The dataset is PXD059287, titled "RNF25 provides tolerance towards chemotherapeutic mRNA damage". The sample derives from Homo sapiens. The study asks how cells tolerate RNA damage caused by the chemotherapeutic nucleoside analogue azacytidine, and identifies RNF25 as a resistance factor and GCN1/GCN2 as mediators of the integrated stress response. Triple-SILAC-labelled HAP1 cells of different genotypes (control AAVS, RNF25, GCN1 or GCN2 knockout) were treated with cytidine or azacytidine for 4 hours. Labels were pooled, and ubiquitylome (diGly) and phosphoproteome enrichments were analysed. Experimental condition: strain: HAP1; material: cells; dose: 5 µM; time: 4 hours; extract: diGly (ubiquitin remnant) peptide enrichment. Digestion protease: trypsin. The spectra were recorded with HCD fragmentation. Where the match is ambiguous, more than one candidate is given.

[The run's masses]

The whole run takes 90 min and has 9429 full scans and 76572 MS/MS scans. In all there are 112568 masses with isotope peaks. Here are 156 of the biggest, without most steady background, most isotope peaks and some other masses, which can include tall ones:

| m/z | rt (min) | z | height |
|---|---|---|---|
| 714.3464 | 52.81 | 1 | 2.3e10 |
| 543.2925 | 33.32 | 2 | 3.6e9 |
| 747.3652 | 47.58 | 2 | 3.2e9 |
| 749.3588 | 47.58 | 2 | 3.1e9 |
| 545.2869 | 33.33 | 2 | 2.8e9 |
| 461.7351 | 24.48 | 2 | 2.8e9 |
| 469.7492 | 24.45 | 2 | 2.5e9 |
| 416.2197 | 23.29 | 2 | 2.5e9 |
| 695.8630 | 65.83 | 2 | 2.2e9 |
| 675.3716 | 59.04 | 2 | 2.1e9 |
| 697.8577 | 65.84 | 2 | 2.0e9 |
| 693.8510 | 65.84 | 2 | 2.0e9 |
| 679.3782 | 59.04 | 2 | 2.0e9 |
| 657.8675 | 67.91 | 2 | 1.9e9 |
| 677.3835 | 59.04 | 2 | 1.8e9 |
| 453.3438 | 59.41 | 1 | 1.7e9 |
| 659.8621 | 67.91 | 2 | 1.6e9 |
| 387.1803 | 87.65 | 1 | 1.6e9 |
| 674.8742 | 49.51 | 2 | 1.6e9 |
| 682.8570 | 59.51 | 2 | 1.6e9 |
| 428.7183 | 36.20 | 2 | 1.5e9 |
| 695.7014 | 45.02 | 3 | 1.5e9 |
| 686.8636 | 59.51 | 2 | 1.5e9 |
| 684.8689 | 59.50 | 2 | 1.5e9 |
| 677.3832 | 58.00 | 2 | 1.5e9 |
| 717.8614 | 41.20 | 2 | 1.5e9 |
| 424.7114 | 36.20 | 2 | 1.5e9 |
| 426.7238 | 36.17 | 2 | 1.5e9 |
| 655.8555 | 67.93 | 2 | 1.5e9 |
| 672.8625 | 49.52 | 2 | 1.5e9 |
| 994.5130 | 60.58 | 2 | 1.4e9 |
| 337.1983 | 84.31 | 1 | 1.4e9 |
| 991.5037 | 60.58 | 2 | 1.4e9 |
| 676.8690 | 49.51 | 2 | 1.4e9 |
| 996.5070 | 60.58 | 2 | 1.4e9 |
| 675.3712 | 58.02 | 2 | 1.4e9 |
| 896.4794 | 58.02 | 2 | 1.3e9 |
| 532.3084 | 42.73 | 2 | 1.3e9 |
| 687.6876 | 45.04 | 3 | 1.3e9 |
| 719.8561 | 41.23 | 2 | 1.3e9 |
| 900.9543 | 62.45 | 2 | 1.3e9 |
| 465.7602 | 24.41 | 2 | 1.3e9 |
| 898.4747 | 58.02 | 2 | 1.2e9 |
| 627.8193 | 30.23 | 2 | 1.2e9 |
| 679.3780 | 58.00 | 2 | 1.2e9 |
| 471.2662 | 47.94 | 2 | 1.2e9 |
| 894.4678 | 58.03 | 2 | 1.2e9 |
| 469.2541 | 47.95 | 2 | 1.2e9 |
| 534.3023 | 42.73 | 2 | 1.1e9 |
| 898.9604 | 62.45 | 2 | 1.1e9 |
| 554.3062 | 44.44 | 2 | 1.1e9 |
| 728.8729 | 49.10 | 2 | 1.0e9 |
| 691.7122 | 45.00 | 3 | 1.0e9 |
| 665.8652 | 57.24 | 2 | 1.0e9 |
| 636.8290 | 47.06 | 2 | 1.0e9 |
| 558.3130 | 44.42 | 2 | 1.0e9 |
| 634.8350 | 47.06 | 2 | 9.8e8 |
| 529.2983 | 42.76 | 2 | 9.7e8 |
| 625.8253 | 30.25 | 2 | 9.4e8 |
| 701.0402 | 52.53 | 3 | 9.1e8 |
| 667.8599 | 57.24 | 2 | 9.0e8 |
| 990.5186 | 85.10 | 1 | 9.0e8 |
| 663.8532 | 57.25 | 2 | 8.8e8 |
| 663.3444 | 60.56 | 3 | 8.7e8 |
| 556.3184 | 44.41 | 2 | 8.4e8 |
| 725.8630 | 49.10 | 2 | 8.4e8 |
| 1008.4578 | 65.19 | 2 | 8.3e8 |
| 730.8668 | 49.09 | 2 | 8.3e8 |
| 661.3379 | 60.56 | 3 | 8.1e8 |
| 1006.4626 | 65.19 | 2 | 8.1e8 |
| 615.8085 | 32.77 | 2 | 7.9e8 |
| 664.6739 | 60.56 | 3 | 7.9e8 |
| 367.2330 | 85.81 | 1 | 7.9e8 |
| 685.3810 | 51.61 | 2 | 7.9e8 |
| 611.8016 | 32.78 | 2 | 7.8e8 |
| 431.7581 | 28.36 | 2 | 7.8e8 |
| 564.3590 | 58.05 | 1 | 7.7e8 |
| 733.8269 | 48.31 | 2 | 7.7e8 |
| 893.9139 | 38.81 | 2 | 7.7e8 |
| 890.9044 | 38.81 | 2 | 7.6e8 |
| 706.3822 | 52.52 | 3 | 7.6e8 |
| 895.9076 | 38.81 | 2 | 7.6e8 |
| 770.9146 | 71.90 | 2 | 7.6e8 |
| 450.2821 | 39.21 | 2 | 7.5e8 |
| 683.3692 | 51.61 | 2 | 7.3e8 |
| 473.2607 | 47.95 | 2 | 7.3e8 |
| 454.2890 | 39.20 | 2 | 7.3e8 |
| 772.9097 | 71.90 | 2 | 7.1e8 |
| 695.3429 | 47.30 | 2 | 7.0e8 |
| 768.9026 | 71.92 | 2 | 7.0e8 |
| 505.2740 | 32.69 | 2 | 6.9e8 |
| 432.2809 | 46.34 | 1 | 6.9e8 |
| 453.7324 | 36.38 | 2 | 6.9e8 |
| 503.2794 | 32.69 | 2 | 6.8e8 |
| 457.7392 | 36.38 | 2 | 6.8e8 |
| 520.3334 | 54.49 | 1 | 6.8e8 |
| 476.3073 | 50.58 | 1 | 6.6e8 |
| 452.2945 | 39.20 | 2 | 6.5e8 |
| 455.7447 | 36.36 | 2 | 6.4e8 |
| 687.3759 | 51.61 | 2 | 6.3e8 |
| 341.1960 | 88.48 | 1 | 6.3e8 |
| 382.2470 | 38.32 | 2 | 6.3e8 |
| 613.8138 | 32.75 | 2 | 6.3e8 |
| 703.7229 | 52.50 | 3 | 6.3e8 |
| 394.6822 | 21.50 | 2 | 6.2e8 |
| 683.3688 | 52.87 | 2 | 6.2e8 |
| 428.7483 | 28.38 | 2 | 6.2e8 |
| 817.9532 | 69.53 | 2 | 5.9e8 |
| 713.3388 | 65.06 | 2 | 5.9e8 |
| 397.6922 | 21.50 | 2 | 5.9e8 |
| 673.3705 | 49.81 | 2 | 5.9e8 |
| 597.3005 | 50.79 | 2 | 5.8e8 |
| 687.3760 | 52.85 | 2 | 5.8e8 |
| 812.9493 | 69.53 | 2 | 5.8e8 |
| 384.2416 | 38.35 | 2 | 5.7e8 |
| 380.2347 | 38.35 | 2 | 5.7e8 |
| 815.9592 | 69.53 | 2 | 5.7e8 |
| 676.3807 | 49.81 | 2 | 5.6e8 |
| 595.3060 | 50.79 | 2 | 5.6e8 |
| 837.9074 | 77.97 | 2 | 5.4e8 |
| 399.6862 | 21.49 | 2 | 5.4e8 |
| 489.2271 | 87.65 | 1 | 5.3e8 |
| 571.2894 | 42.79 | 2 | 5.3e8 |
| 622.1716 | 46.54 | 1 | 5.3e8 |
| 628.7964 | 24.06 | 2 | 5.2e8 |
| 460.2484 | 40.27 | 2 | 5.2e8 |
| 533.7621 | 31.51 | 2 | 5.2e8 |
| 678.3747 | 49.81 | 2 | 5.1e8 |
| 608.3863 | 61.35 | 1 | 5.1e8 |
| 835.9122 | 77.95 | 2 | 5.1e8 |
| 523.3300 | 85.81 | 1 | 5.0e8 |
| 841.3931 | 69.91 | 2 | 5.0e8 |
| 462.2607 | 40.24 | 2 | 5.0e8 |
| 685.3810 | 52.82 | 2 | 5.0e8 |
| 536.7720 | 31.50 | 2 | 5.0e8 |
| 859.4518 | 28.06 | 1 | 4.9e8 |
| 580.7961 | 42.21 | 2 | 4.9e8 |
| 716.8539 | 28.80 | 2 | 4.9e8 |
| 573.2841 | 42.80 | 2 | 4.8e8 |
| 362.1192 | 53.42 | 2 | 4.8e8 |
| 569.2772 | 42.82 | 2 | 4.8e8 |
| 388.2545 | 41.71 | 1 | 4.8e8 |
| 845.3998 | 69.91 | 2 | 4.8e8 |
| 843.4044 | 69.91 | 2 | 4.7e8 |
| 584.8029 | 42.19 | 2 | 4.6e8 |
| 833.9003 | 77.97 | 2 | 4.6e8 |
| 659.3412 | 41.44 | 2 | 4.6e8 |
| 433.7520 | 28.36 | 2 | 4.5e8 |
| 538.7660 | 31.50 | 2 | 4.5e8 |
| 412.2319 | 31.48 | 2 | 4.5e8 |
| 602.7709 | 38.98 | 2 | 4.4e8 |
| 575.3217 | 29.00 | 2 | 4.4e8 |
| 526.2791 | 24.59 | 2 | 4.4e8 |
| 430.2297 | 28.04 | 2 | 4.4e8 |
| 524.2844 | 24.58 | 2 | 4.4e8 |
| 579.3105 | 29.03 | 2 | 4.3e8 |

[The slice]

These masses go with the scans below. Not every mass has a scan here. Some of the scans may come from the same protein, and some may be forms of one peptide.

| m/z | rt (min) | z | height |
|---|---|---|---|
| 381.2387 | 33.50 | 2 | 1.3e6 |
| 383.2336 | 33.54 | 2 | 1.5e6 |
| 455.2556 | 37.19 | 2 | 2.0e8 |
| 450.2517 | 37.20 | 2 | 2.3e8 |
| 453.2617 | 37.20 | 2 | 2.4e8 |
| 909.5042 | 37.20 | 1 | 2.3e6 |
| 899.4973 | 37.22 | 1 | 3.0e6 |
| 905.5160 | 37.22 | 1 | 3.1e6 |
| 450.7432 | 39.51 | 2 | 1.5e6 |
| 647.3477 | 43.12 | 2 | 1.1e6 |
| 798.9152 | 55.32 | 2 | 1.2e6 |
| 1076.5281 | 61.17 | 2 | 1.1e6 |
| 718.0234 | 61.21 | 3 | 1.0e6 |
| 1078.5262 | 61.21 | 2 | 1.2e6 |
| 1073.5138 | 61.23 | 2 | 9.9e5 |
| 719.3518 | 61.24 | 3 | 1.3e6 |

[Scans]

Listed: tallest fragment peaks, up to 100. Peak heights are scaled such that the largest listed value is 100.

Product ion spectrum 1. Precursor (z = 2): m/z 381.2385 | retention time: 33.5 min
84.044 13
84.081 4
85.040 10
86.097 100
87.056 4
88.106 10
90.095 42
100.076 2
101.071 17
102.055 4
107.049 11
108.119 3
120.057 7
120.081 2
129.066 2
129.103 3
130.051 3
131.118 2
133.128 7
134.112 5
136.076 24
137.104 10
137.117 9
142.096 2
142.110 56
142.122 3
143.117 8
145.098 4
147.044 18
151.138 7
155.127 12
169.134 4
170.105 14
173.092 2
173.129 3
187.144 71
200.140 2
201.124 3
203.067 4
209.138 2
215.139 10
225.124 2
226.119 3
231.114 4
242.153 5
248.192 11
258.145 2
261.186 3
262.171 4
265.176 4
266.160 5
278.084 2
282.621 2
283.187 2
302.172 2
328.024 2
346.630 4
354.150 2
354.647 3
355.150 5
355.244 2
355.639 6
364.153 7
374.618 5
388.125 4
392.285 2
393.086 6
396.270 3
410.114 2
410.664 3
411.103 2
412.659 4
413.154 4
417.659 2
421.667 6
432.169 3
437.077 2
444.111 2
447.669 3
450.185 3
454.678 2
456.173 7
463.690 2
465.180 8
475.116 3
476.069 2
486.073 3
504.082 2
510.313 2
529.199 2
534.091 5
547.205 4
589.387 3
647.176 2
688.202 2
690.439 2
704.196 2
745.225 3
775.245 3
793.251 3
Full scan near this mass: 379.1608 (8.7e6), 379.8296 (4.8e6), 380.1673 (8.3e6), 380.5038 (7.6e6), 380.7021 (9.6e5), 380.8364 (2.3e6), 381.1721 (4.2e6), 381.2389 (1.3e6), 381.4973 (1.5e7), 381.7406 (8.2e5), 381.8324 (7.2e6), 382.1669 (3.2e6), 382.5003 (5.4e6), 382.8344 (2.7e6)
Call: no confident match

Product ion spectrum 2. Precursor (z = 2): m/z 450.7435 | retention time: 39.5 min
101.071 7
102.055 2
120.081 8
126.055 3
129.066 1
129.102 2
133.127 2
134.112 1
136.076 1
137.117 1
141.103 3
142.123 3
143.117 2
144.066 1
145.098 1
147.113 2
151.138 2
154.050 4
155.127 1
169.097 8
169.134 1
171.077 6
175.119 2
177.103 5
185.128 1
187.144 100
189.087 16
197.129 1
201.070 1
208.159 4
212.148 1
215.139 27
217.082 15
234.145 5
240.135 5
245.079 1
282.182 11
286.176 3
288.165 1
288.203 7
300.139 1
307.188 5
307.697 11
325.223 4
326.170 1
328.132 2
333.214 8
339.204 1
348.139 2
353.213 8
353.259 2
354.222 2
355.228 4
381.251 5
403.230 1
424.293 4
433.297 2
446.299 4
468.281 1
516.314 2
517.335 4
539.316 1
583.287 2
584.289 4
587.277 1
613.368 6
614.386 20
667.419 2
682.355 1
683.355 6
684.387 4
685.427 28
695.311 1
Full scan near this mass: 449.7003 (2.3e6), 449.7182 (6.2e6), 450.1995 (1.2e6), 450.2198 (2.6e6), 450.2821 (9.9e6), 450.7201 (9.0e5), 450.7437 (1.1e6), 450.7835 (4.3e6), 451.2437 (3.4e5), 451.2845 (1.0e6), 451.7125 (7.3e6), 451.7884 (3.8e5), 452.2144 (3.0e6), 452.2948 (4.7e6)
Call: TDAPLN[Deamidated]IR (0.90)
Fragment ions: y1 175.12 | a2 189.09 | b2 217.08 | y2 288.20 | y5 2+ 307.19 | y3 403.23 | y4 516.31 | y5 613.37

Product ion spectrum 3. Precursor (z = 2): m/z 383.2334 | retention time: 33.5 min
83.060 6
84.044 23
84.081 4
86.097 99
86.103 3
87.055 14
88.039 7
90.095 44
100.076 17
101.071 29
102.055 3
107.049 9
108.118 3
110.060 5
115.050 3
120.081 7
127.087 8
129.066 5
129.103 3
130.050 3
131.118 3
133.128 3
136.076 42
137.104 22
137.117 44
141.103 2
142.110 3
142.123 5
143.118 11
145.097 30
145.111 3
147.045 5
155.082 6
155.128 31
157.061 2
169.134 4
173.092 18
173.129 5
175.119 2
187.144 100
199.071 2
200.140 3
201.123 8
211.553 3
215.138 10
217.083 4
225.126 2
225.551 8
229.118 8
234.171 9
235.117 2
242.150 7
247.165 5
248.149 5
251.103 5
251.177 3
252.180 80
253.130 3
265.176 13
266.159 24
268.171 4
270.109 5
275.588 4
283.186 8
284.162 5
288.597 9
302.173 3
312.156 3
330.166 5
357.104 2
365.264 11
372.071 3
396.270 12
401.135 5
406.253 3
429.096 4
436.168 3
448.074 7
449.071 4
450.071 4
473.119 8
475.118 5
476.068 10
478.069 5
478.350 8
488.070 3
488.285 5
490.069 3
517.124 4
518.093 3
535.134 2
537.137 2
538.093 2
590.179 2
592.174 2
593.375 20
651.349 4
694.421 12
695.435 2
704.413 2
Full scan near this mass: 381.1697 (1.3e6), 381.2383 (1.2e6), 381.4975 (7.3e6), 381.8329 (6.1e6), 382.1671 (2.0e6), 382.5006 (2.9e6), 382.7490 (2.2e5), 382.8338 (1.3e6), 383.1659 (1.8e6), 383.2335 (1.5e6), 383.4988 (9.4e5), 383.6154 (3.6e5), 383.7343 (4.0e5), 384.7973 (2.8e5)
Call: ATDILPK[Label:13C(6)15N(2)] (0.99)
Fragment ions: imm(L/I) 86.10 | imm(D) 88.04 | y1-H2O 137.12 | a2 145.10 | b2-H2O 155.08 | y1 155.13 | b2 173.09 | y2-H2O 234.17 | y2 252.18 | b3-H2O 270.11 | internal TDI-H2O 312.16 | internal TDI 330.17 | y3 365.26 | y4 478.35 | y5 593.38 | y6 694.42

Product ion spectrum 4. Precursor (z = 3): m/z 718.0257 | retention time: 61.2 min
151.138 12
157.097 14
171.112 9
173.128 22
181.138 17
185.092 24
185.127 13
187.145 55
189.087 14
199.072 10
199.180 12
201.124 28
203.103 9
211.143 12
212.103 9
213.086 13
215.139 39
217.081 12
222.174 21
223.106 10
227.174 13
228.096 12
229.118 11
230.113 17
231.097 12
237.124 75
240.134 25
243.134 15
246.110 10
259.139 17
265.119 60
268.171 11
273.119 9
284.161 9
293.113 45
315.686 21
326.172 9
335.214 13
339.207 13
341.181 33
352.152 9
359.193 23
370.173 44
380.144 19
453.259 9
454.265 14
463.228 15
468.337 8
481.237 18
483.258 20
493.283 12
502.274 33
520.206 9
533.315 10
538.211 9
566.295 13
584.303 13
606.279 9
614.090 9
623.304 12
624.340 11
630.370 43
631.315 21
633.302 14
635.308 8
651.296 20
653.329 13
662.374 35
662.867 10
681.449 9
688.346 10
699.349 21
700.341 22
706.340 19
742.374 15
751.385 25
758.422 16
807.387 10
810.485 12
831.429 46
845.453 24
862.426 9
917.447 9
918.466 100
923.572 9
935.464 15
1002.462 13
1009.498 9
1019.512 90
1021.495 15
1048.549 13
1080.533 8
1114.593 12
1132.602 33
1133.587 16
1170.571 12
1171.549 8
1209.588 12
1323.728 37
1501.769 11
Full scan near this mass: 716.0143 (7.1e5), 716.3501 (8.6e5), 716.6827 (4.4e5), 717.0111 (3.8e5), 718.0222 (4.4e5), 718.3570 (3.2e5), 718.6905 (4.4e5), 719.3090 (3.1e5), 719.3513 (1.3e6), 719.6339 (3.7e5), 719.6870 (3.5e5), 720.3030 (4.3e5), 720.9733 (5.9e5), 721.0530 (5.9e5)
Call: YESSALPSGQLTSLSEYASR[Label:13C(6)] (0.99)
Fragment ions: y1 181.14 | internal SSA-H2O 228.10 | internal SSA 246.11 | a2 265.12 | y2 268.17 | internal SGQ 273.12 | b2 293.11 | y3 339.21 | a3 352.15 | internal SSAL 359.19 | internal PSGQ 370.17 | b3 380.14 | internal PSGQL 483.26 | y4 502.27 | b5-H2O 520.21 | b5 538.21 | internal PSGQLT 584.30 | a6 623.30 | y5 631.32 | b6 651.30 | y6-H2O 700.34 | y14-H2O 2+ 742.37 | y14 2+ 751.39 | y7 831.43 | y8 918.47 | b10-H2O 1002.46 | y9 1019.51 | y10-H2O 1114.59 | y10 1132.60 | y14 1501.77

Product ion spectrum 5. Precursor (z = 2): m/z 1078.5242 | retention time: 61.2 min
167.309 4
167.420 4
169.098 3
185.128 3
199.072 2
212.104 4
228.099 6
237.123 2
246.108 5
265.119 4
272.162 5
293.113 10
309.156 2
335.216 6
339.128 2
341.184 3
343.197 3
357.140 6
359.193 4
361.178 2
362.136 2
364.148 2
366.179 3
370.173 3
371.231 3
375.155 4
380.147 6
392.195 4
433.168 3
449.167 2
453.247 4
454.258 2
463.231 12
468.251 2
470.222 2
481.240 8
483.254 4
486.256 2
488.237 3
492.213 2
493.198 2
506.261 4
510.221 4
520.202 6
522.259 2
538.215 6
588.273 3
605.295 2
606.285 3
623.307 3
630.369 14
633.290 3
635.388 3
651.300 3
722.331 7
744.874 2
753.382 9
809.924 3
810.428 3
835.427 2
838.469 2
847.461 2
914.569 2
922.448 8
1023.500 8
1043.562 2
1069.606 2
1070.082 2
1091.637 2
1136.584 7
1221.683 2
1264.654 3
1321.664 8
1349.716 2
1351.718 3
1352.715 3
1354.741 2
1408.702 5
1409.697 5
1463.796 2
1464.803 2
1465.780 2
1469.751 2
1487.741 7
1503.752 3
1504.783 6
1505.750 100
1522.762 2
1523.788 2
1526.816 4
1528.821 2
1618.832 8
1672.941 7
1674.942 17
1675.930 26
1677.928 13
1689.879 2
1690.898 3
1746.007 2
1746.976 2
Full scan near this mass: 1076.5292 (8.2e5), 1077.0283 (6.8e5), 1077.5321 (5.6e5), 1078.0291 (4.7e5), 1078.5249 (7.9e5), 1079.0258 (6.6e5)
Relative to scan 4, the neutral mass is about 3.98 Da heavier. The peaks in common include scan 4's b2, b3, b5 and b6. Shifted by that mass: scan 4's y4 to 506.26, y8 to 922.45, y9 to 1023.50, y10 to 1136.58, y14 to 1505.75.
Call: YESSALPSGQLTSLSEYASR[Label:13C(6)15N(4)] (0.99)
Fragment ions: y1 185.13 | internal SSA-H2O 228.10 | internal SSA 246.11 | a2 265.12 | y2 272.16 | b2 293.11 | y3 343.20 | internal SSAL 359.19 | b3-H2O 362.14 | internal EYA 364.15 | internal PSGQ 370.17 | internal ESSA 375.16 | b3 380.15 | b4-H2O 449.17 | y4 506.26 | a5 510.22 | b5-H2O 520.20 | b5 538.22 | a6 623.31 | b6-H2O 633.29 | b6 651.30 | y6 722.33 | y14-NH3 2+ 744.87 | y14 2+ 753.38 | y15 2+ 809.92 | y15 2+ M+1 810.43 | y7 835.43 | y8 922.45 | y9 1023.50 | y10 1136.58 | y11 1264.65 | y12 1321.66 | y13 1408.70 | y13 M+1 1409.70 | y14-H2O 1487.74 | b15-H2O 1503.75 | y14 1505.75 | y15 1618.83 | y16 1689.88

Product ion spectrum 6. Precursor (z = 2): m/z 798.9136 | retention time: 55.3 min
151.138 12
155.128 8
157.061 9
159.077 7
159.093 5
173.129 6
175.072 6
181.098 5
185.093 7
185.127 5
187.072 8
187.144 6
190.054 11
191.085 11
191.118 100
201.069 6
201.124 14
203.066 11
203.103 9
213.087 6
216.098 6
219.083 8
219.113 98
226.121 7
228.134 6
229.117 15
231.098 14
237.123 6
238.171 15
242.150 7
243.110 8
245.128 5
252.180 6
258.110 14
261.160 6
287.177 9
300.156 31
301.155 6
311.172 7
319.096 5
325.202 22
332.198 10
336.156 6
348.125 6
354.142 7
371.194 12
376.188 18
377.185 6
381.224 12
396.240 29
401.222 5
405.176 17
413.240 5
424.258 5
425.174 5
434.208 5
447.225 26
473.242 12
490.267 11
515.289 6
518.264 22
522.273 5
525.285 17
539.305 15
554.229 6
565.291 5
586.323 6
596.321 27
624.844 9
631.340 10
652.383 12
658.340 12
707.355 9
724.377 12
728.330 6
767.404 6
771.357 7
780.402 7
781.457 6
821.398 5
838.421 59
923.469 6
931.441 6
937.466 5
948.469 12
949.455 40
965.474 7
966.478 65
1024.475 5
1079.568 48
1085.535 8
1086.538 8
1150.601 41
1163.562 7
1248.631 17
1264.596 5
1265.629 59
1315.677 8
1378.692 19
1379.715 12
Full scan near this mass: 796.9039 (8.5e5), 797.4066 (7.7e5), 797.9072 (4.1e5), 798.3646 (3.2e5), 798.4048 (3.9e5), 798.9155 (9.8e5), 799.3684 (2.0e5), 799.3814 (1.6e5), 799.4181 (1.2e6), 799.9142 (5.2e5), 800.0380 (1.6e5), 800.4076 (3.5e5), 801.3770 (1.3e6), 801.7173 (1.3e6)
Call: AFLDALQNQAEASSK[Label:2H(4)] (0.99)
Fragment ions: y1 151.14 | internal SS-H2O 157.06 | internal AS 159.08 | internal SS 175.07 | internal AL 185.13 | internal DA 187.07 | a2 191.12 | internal LD-CO 201.12 | b2 219.11 | internal LD 229.12 | y2 238.17 | internal LQ 242.15 | internal QN 243.11 | internal FL 261.16 | internal LDA 300.16 | y3 325.20 | b3 332.20 | internal FLD 376.19 | y4 396.24 | internal LDAL 413.24 | b4 447.23 | a5 490.27 | b5 518.26 | y5 525.29 | y6 596.32 | b6 631.34 | y7-NH3 707.36 | y7 724.38 | y8-NH3 821.40 | y8 838.42 | y9-H2O 948.47 | y9-NH3 949.46 | y9 966.48 | y10 1079.57 | y11 1150.60 | y12 1265.63

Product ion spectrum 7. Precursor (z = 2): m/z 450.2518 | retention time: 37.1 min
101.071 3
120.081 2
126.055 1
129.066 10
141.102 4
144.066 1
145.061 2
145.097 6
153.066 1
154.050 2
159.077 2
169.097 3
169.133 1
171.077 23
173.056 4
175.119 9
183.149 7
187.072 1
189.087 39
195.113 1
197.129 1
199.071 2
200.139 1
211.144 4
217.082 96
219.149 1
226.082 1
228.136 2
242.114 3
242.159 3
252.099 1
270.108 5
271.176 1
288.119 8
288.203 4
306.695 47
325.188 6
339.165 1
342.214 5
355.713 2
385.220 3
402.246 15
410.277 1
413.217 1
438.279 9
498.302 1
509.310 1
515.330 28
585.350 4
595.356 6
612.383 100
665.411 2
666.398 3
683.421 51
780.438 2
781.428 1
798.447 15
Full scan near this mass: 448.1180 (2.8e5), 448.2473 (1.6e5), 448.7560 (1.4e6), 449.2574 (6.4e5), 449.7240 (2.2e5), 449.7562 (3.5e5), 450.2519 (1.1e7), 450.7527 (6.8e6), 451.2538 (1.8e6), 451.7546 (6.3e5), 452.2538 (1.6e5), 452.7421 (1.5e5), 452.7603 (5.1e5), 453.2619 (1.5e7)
Compared with scan 2, this peptide measures about 0.98 Da lighter. Recurring here: scan 2's b2, y1 and y2. Shifted by that mass, divided by the ion's charge: that scan's y3 to 402.25, y4 to 515.33, y5 to 612.38, y5 2+ to 306.70.
Call: TDAPLNIR (0.99)
Fragment ions: internal AP-CO 141.10 | internal DA-CO 159.08 | internal AP 169.10 | y1 175.12 | internal PL-CO 183.15 | internal DA 187.07 | a2 189.09 | b2-H2O 199.07 | internal LN-CO 200.14 | internal PL 211.14 | b2 217.08 | internal LN 228.14 | b3-H2O 270.11 | y2-NH3 271.18 | b3 288.12 | y2 288.20 | y5 2+ 306.70 | internal PLN 325.19 | y6 2+ 342.21 | y3-NH3 385.22 | y3 402.25 | y4-NH3 498.30 | y4 515.33 | y5-NH3 595.36 | y5 612.38 | y6-NH3 666.40 | y6 683.42 | y7-H2O 780.44 | y7-NH3 781.43 | y7 798.45

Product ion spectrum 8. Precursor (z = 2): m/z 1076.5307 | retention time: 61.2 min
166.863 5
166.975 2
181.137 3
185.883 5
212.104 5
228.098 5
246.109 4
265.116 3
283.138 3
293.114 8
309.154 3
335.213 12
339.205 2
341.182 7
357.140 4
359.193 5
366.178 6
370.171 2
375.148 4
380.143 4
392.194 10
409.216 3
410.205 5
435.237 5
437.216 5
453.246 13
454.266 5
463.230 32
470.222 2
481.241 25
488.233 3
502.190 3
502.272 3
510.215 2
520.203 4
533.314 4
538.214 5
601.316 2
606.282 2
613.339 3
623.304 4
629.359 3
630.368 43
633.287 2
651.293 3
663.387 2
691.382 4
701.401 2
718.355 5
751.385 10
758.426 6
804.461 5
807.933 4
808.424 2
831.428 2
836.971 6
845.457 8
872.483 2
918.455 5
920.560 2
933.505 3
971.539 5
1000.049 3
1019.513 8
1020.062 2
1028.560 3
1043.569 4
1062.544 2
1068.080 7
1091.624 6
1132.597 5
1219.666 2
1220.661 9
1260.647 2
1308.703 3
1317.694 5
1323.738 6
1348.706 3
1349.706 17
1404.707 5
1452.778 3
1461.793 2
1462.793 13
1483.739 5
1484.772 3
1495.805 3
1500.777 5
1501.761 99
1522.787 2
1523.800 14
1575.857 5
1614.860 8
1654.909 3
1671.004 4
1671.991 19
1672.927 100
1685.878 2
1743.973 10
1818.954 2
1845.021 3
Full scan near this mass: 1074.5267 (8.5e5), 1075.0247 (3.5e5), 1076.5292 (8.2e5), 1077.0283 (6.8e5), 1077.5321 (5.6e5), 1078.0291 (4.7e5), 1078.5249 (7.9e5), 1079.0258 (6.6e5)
The same neutral mass as scan 4, in a different charge state and at about the same time. Shared peaks include that scan's y3, y4, y7, y8, y9, y10, y14 and y14 2+.
Call: YESSALPSGQLTSLSEYASR[Label:13C(6)] (0.99)
Fragment ions: y1 181.14 | internal SSA-H2O 228.10 | internal SSA 246.11 | a2 265.12 | b2 293.11 | y3 339.21 | internal SSAL 359.19 | internal PSGQ 370.17 | internal ESSA 375.15 | b3 380.14 | y4 502.27 | b5-H2O 520.20 | b5 538.21 | a6 623.30 | b6-H2O 633.29 | b6 651.29 | y6 718.36 | y14 2+ 751.39 | y15 2+ 807.93 | y7 831.43 | y8 918.46 | y9 1019.51 | y10 1132.60 | y11 1260.65 | y12 1317.69 | y13 1404.71 | y14-H2O 1483.74 | y14 1501.76 | y15 1614.86 | y16 1685.88

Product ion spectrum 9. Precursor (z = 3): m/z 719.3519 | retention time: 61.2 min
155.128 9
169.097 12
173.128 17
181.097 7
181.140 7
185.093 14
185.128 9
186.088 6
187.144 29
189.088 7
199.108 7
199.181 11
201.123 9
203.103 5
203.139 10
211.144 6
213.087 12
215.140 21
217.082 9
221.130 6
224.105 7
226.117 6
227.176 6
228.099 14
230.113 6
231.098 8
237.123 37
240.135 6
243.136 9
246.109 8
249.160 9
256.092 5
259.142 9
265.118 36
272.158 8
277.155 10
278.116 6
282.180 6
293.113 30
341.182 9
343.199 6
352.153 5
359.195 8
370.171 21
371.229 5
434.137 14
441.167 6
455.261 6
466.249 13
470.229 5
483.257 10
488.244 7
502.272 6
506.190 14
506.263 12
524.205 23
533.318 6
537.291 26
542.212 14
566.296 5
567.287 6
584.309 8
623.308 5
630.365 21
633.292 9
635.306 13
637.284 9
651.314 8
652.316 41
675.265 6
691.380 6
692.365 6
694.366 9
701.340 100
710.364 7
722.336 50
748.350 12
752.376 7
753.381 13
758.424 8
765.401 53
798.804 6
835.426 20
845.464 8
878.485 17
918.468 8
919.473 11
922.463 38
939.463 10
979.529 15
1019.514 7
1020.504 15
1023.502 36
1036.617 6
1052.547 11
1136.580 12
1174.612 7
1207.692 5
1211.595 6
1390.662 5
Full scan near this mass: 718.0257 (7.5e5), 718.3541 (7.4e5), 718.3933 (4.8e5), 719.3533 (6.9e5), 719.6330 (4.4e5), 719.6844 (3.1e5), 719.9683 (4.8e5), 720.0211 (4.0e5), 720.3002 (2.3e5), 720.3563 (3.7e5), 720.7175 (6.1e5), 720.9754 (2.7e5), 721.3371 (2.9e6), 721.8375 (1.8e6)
The same neutral mass as scan 5, at another charge and at about the same time. The peaks in common include that scan's y3, y4, y6, y7, y8, y9, y10 and y14 2+.
Call: YESSALPSGQLTSLSEYASR[Label:13C(6)15N(4)] (0.99)
Fragment ions: y1 185.13 | internal SSA-H2O 228.10 | internal SSA 246.11 | a2 265.12 | y2 272.16 | b2 293.11 | y3 343.20 | a3 352.15 | internal SSAL 359.20 | internal PSGQL 483.26 | y4-H2O 488.24 | y4 506.26 | internal PSGQLT 584.31 | a6 623.31 | b6-H2O 633.29 | y5 635.31 | b6 651.31 | y6 722.34 | b7 748.35 | y14 2+ 753.38 | y7 835.43 | y8 922.46 | y9 1023.50 | y10 1136.58 | y13-H2O 1390.66

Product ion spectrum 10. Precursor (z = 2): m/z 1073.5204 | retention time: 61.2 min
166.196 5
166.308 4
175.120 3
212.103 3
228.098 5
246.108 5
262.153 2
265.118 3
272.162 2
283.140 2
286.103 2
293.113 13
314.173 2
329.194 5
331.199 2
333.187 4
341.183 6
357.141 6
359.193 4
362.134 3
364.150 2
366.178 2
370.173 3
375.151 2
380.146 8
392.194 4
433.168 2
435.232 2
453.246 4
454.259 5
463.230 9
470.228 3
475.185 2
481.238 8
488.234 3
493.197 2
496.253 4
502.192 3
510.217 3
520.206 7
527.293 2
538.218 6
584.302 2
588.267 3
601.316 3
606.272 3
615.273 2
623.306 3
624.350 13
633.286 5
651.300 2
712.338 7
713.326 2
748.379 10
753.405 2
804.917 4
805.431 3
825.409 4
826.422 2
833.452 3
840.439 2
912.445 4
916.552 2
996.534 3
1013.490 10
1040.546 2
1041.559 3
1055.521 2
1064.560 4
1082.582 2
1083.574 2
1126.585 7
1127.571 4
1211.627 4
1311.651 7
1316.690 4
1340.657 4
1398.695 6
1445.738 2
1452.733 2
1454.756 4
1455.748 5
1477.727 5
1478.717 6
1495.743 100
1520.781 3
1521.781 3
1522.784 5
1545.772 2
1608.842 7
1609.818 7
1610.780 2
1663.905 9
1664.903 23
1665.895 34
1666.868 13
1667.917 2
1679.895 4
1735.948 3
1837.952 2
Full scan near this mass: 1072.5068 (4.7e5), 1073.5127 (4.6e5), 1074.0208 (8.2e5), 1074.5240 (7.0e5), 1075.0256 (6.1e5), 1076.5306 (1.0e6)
Relative to scan 8, this peptide measures about 6.02 Da lighter. The peaks in common include that scan's b2, b3, b5 and b6. Moved by the same mass: that scan's y1 to 175.12, y3 to 333.19, y4 to 496.25, y6 to 712.34, y7 to 825.41.
Call: YESSALPSGQLTSLSEYASR (0.99)
Fragment ions: y1 175.12 | internal SSA-H2O 228.10 | internal SSA 246.11 | y2 262.15 | a2 265.12 | internal SAL 272.16 | b2 293.11 | y3 333.19 | internal SSAL 359.19 | b3-H2O 362.13 | internal EYA 364.15 | internal PSGQ 370.17 | internal ESSA 375.15 | b3 380.15 | y4 496.25 | b5-H2O 520.21 | b5 538.22 | internal PSGQLT 584.30 | a6 623.31 | b6-H2O 633.29 | b6 651.30 | y6 712.34 | y14 2+ 748.38 | y15 2+ 804.92 | y7 825.41 | y16 2+ 840.44 | y8 912.45 | y9 1013.49 | y10 1126.59 | y12 1311.65 | y13 1398.70 | y14-H2O 1477.73 | y14-NH3 1478.72 | y14 1495.74 | y15 1608.84

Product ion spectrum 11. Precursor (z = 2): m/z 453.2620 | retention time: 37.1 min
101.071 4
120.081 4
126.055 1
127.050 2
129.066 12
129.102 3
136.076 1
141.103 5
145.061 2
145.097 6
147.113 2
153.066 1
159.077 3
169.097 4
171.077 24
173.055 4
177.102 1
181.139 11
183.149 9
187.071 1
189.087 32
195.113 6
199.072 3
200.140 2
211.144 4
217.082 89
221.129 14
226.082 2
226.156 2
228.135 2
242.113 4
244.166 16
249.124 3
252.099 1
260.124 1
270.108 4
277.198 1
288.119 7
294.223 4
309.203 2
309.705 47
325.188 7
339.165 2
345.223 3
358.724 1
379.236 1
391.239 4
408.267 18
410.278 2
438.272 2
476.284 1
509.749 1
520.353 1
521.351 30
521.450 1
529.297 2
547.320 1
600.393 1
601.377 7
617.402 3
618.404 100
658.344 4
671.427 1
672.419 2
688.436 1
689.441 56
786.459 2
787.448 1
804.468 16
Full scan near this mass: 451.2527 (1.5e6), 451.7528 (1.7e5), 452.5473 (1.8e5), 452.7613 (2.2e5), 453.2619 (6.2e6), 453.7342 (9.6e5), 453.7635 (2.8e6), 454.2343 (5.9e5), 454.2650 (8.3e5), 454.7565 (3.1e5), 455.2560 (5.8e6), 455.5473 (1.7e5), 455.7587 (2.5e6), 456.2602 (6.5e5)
Relative to scan 7, the neutral mass is about 6.02 Da heavier. Recurring here: that scan's b2 and b3. Shifted by that mass: that scan's y1 to 181.14, y2 to 294.22, y3 to 408.27, y4 to 521.35, y5 to 618.40.
Call: TDAPLNIR[Label:13C(6)] (0.99)
Fragment ions: internal AP-CO 141.10 | internal DA-CO 159.08 | internal AP 169.10 | y1 181.14 | internal PL-CO 183.15 | internal DA 187.07 | a2 189.09 | b2-H2O 199.07 | internal LN-CO 200.14 | internal PL 211.14 | b2 217.08 | internal LN 228.14 | a3 260.12 | b3-H2O 270.11 | y2-NH3 277.20 | b3 288.12 | y2 294.22 | y5 2+ 309.71 | internal PLN 325.19 | y6 2+ 345.22 | y3-NH3 391.24 | y3 408.27 | internal PLNI 438.27 | y4 521.35 | y5-NH3 601.38 | y5 618.40 | y6-NH3 672.42 | y6 689.44 | y7-H2O 786.46 | y7-NH3 787.45 | y7 804.47

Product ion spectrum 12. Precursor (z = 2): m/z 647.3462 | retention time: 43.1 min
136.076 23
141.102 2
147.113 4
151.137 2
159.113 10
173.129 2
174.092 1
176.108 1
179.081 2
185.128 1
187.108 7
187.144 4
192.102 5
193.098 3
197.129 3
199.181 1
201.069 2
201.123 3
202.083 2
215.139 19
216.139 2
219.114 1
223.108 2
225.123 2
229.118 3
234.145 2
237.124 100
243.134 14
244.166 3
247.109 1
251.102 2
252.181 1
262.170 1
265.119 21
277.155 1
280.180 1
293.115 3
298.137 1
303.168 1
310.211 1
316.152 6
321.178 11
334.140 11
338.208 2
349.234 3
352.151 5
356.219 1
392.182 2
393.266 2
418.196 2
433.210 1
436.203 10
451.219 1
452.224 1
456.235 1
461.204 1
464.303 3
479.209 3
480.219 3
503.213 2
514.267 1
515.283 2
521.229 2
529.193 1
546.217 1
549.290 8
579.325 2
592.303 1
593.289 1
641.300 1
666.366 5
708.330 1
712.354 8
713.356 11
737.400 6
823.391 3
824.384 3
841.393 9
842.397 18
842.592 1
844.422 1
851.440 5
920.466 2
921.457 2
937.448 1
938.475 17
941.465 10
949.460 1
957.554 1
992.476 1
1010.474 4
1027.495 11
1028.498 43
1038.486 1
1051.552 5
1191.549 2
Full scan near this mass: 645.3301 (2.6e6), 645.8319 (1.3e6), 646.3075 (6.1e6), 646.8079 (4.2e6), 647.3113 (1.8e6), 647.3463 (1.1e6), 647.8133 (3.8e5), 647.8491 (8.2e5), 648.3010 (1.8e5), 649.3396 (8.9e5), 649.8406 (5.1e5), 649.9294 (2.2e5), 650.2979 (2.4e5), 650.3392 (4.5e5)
Call: ELISNASDALEK[Label:2H(4)] (0.99)
Fragment ions: y1 151.14 | a2 215.14 | b2-H2O 225.12 | b2 243.13 | y2-H2O 262.17 | y2 280.18 | b3-H2O 338.21 | b3 356.22 | y3 393.27 | y4 464.30 | y5 579.33 | y6 666.37 | y7 737.40 | y8 851.44 | y9-H2O 920.47 | y9-NH3 921.46 | y9 938.48 | y10 1051.55

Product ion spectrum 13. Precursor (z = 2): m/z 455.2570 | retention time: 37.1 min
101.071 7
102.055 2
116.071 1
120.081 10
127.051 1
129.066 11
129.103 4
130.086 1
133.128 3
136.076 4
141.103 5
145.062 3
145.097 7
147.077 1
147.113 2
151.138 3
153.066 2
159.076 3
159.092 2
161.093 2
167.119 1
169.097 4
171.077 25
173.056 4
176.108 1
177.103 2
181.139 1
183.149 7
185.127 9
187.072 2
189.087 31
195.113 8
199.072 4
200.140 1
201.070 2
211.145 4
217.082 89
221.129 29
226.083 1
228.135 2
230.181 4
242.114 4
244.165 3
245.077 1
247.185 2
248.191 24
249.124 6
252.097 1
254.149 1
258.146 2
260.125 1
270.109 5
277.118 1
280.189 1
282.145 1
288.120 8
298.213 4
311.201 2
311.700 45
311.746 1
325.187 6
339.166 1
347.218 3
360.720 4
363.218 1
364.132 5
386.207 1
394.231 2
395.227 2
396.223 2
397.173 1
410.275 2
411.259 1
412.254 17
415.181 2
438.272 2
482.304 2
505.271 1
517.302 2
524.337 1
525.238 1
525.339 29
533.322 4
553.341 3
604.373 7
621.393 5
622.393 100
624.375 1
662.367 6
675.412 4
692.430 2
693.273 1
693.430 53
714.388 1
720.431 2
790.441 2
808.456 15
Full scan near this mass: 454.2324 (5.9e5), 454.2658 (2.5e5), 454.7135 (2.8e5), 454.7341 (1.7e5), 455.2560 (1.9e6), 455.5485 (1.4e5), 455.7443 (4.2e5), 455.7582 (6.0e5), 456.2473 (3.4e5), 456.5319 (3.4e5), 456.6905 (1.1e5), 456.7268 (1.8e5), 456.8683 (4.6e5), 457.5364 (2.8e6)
Compared with scan 7, this peptide measures about 10.01 Da heavier. The peaks in common include scan 7's b2 and b3. Moved by the same mass: scan 7's y1 to 185.13, y2 to 298.21, y3 to 412.25, y4 to 525.34, y5 to 622.39.
Call: TDAPLNIR[Label:13C(6)15N(4)] (0.99)
Fragment ions: internal AP-CO 141.10 | internal DA-CO 159.08 | internal AP 169.10 | internal PL-CO 183.15 | y1 185.13 | internal DA 187.07 | a2 189.09 | b2-H2O 199.07 | internal LN-CO 200.14 | internal PL 211.15 | b2 217.08 | internal LN 228.14 | a3 260.13 | b3-H2O 270.11 | b3 288.12 | y2 298.21 | y5 2+ 311.70 | internal PLN 325.19 | y6 2+ 347.22 | y3-NH3 395.23 | y7-NH3 2+ 396.22 | y3 412.25 | internal PLNI 438.27 | y4 525.34 | y5 622.39 | y6 693.43 | y7-H2O 790.44 | y7 808.46

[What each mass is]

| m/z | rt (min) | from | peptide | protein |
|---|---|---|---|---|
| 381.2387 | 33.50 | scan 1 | unlabelled | - |
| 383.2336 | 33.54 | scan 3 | ATDILPK[Label:13C(6)15N(2)] | TRAP1 |
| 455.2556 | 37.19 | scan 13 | TDAPLNIR[Label:13C(6)15N(4)] | TRAP1 |
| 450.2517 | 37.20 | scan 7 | TDAPLNIR | TRAP1 |
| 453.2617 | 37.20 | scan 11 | TDAPLNIR[Label:13C(6)] | TRAP1 |
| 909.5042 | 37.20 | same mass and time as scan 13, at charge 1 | TDAPLNIR[Label:13C(6)15N(4)] | TRAP1 |
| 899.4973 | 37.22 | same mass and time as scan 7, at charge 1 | TDAPLNIR | TRAP1 |
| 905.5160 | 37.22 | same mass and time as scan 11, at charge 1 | TDAPLNIR[Label:13C(6)] | TRAP1 |
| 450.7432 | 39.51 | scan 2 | TDAPLN[Deamidated]IR | TRAP1 |
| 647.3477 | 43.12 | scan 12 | ELISNASDALEK[Label:2H(4)] | TRAP1 |
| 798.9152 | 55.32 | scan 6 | AFLDALQNQAEASSK[Label:2H(4)] | TRAP1 |
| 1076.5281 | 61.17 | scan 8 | YESSALPSGQLTSLSEYASR[Label:13C(6)] | TRAP1 |
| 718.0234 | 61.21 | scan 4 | YESSALPSGQLTSLSEYASR[Label:13C(6)] | TRAP1 |
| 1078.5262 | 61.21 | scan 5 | YESSALPSGQLTSLSEYASR[Label:13C(6)15N(4)] | TRAP1 |
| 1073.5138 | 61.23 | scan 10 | YESSALPSGQLTSLSEYASR | TRAP1 |
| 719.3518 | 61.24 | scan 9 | YESSALPSGQLTSLSEYASR[Label:13C(6)15N(4)] | TRAP1 |

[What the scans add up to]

- Scans 2, 3, 4, 5, 6, 7, 8, 9, 10, 11, 12 and 13: 5 peptides of Heat shock protein 75 kDa, mitochondrial (TRAP1, Q12931). These scans cover residues 115-126, 182-196, 333-340, 376-382 and 470-489 of its 704 residues.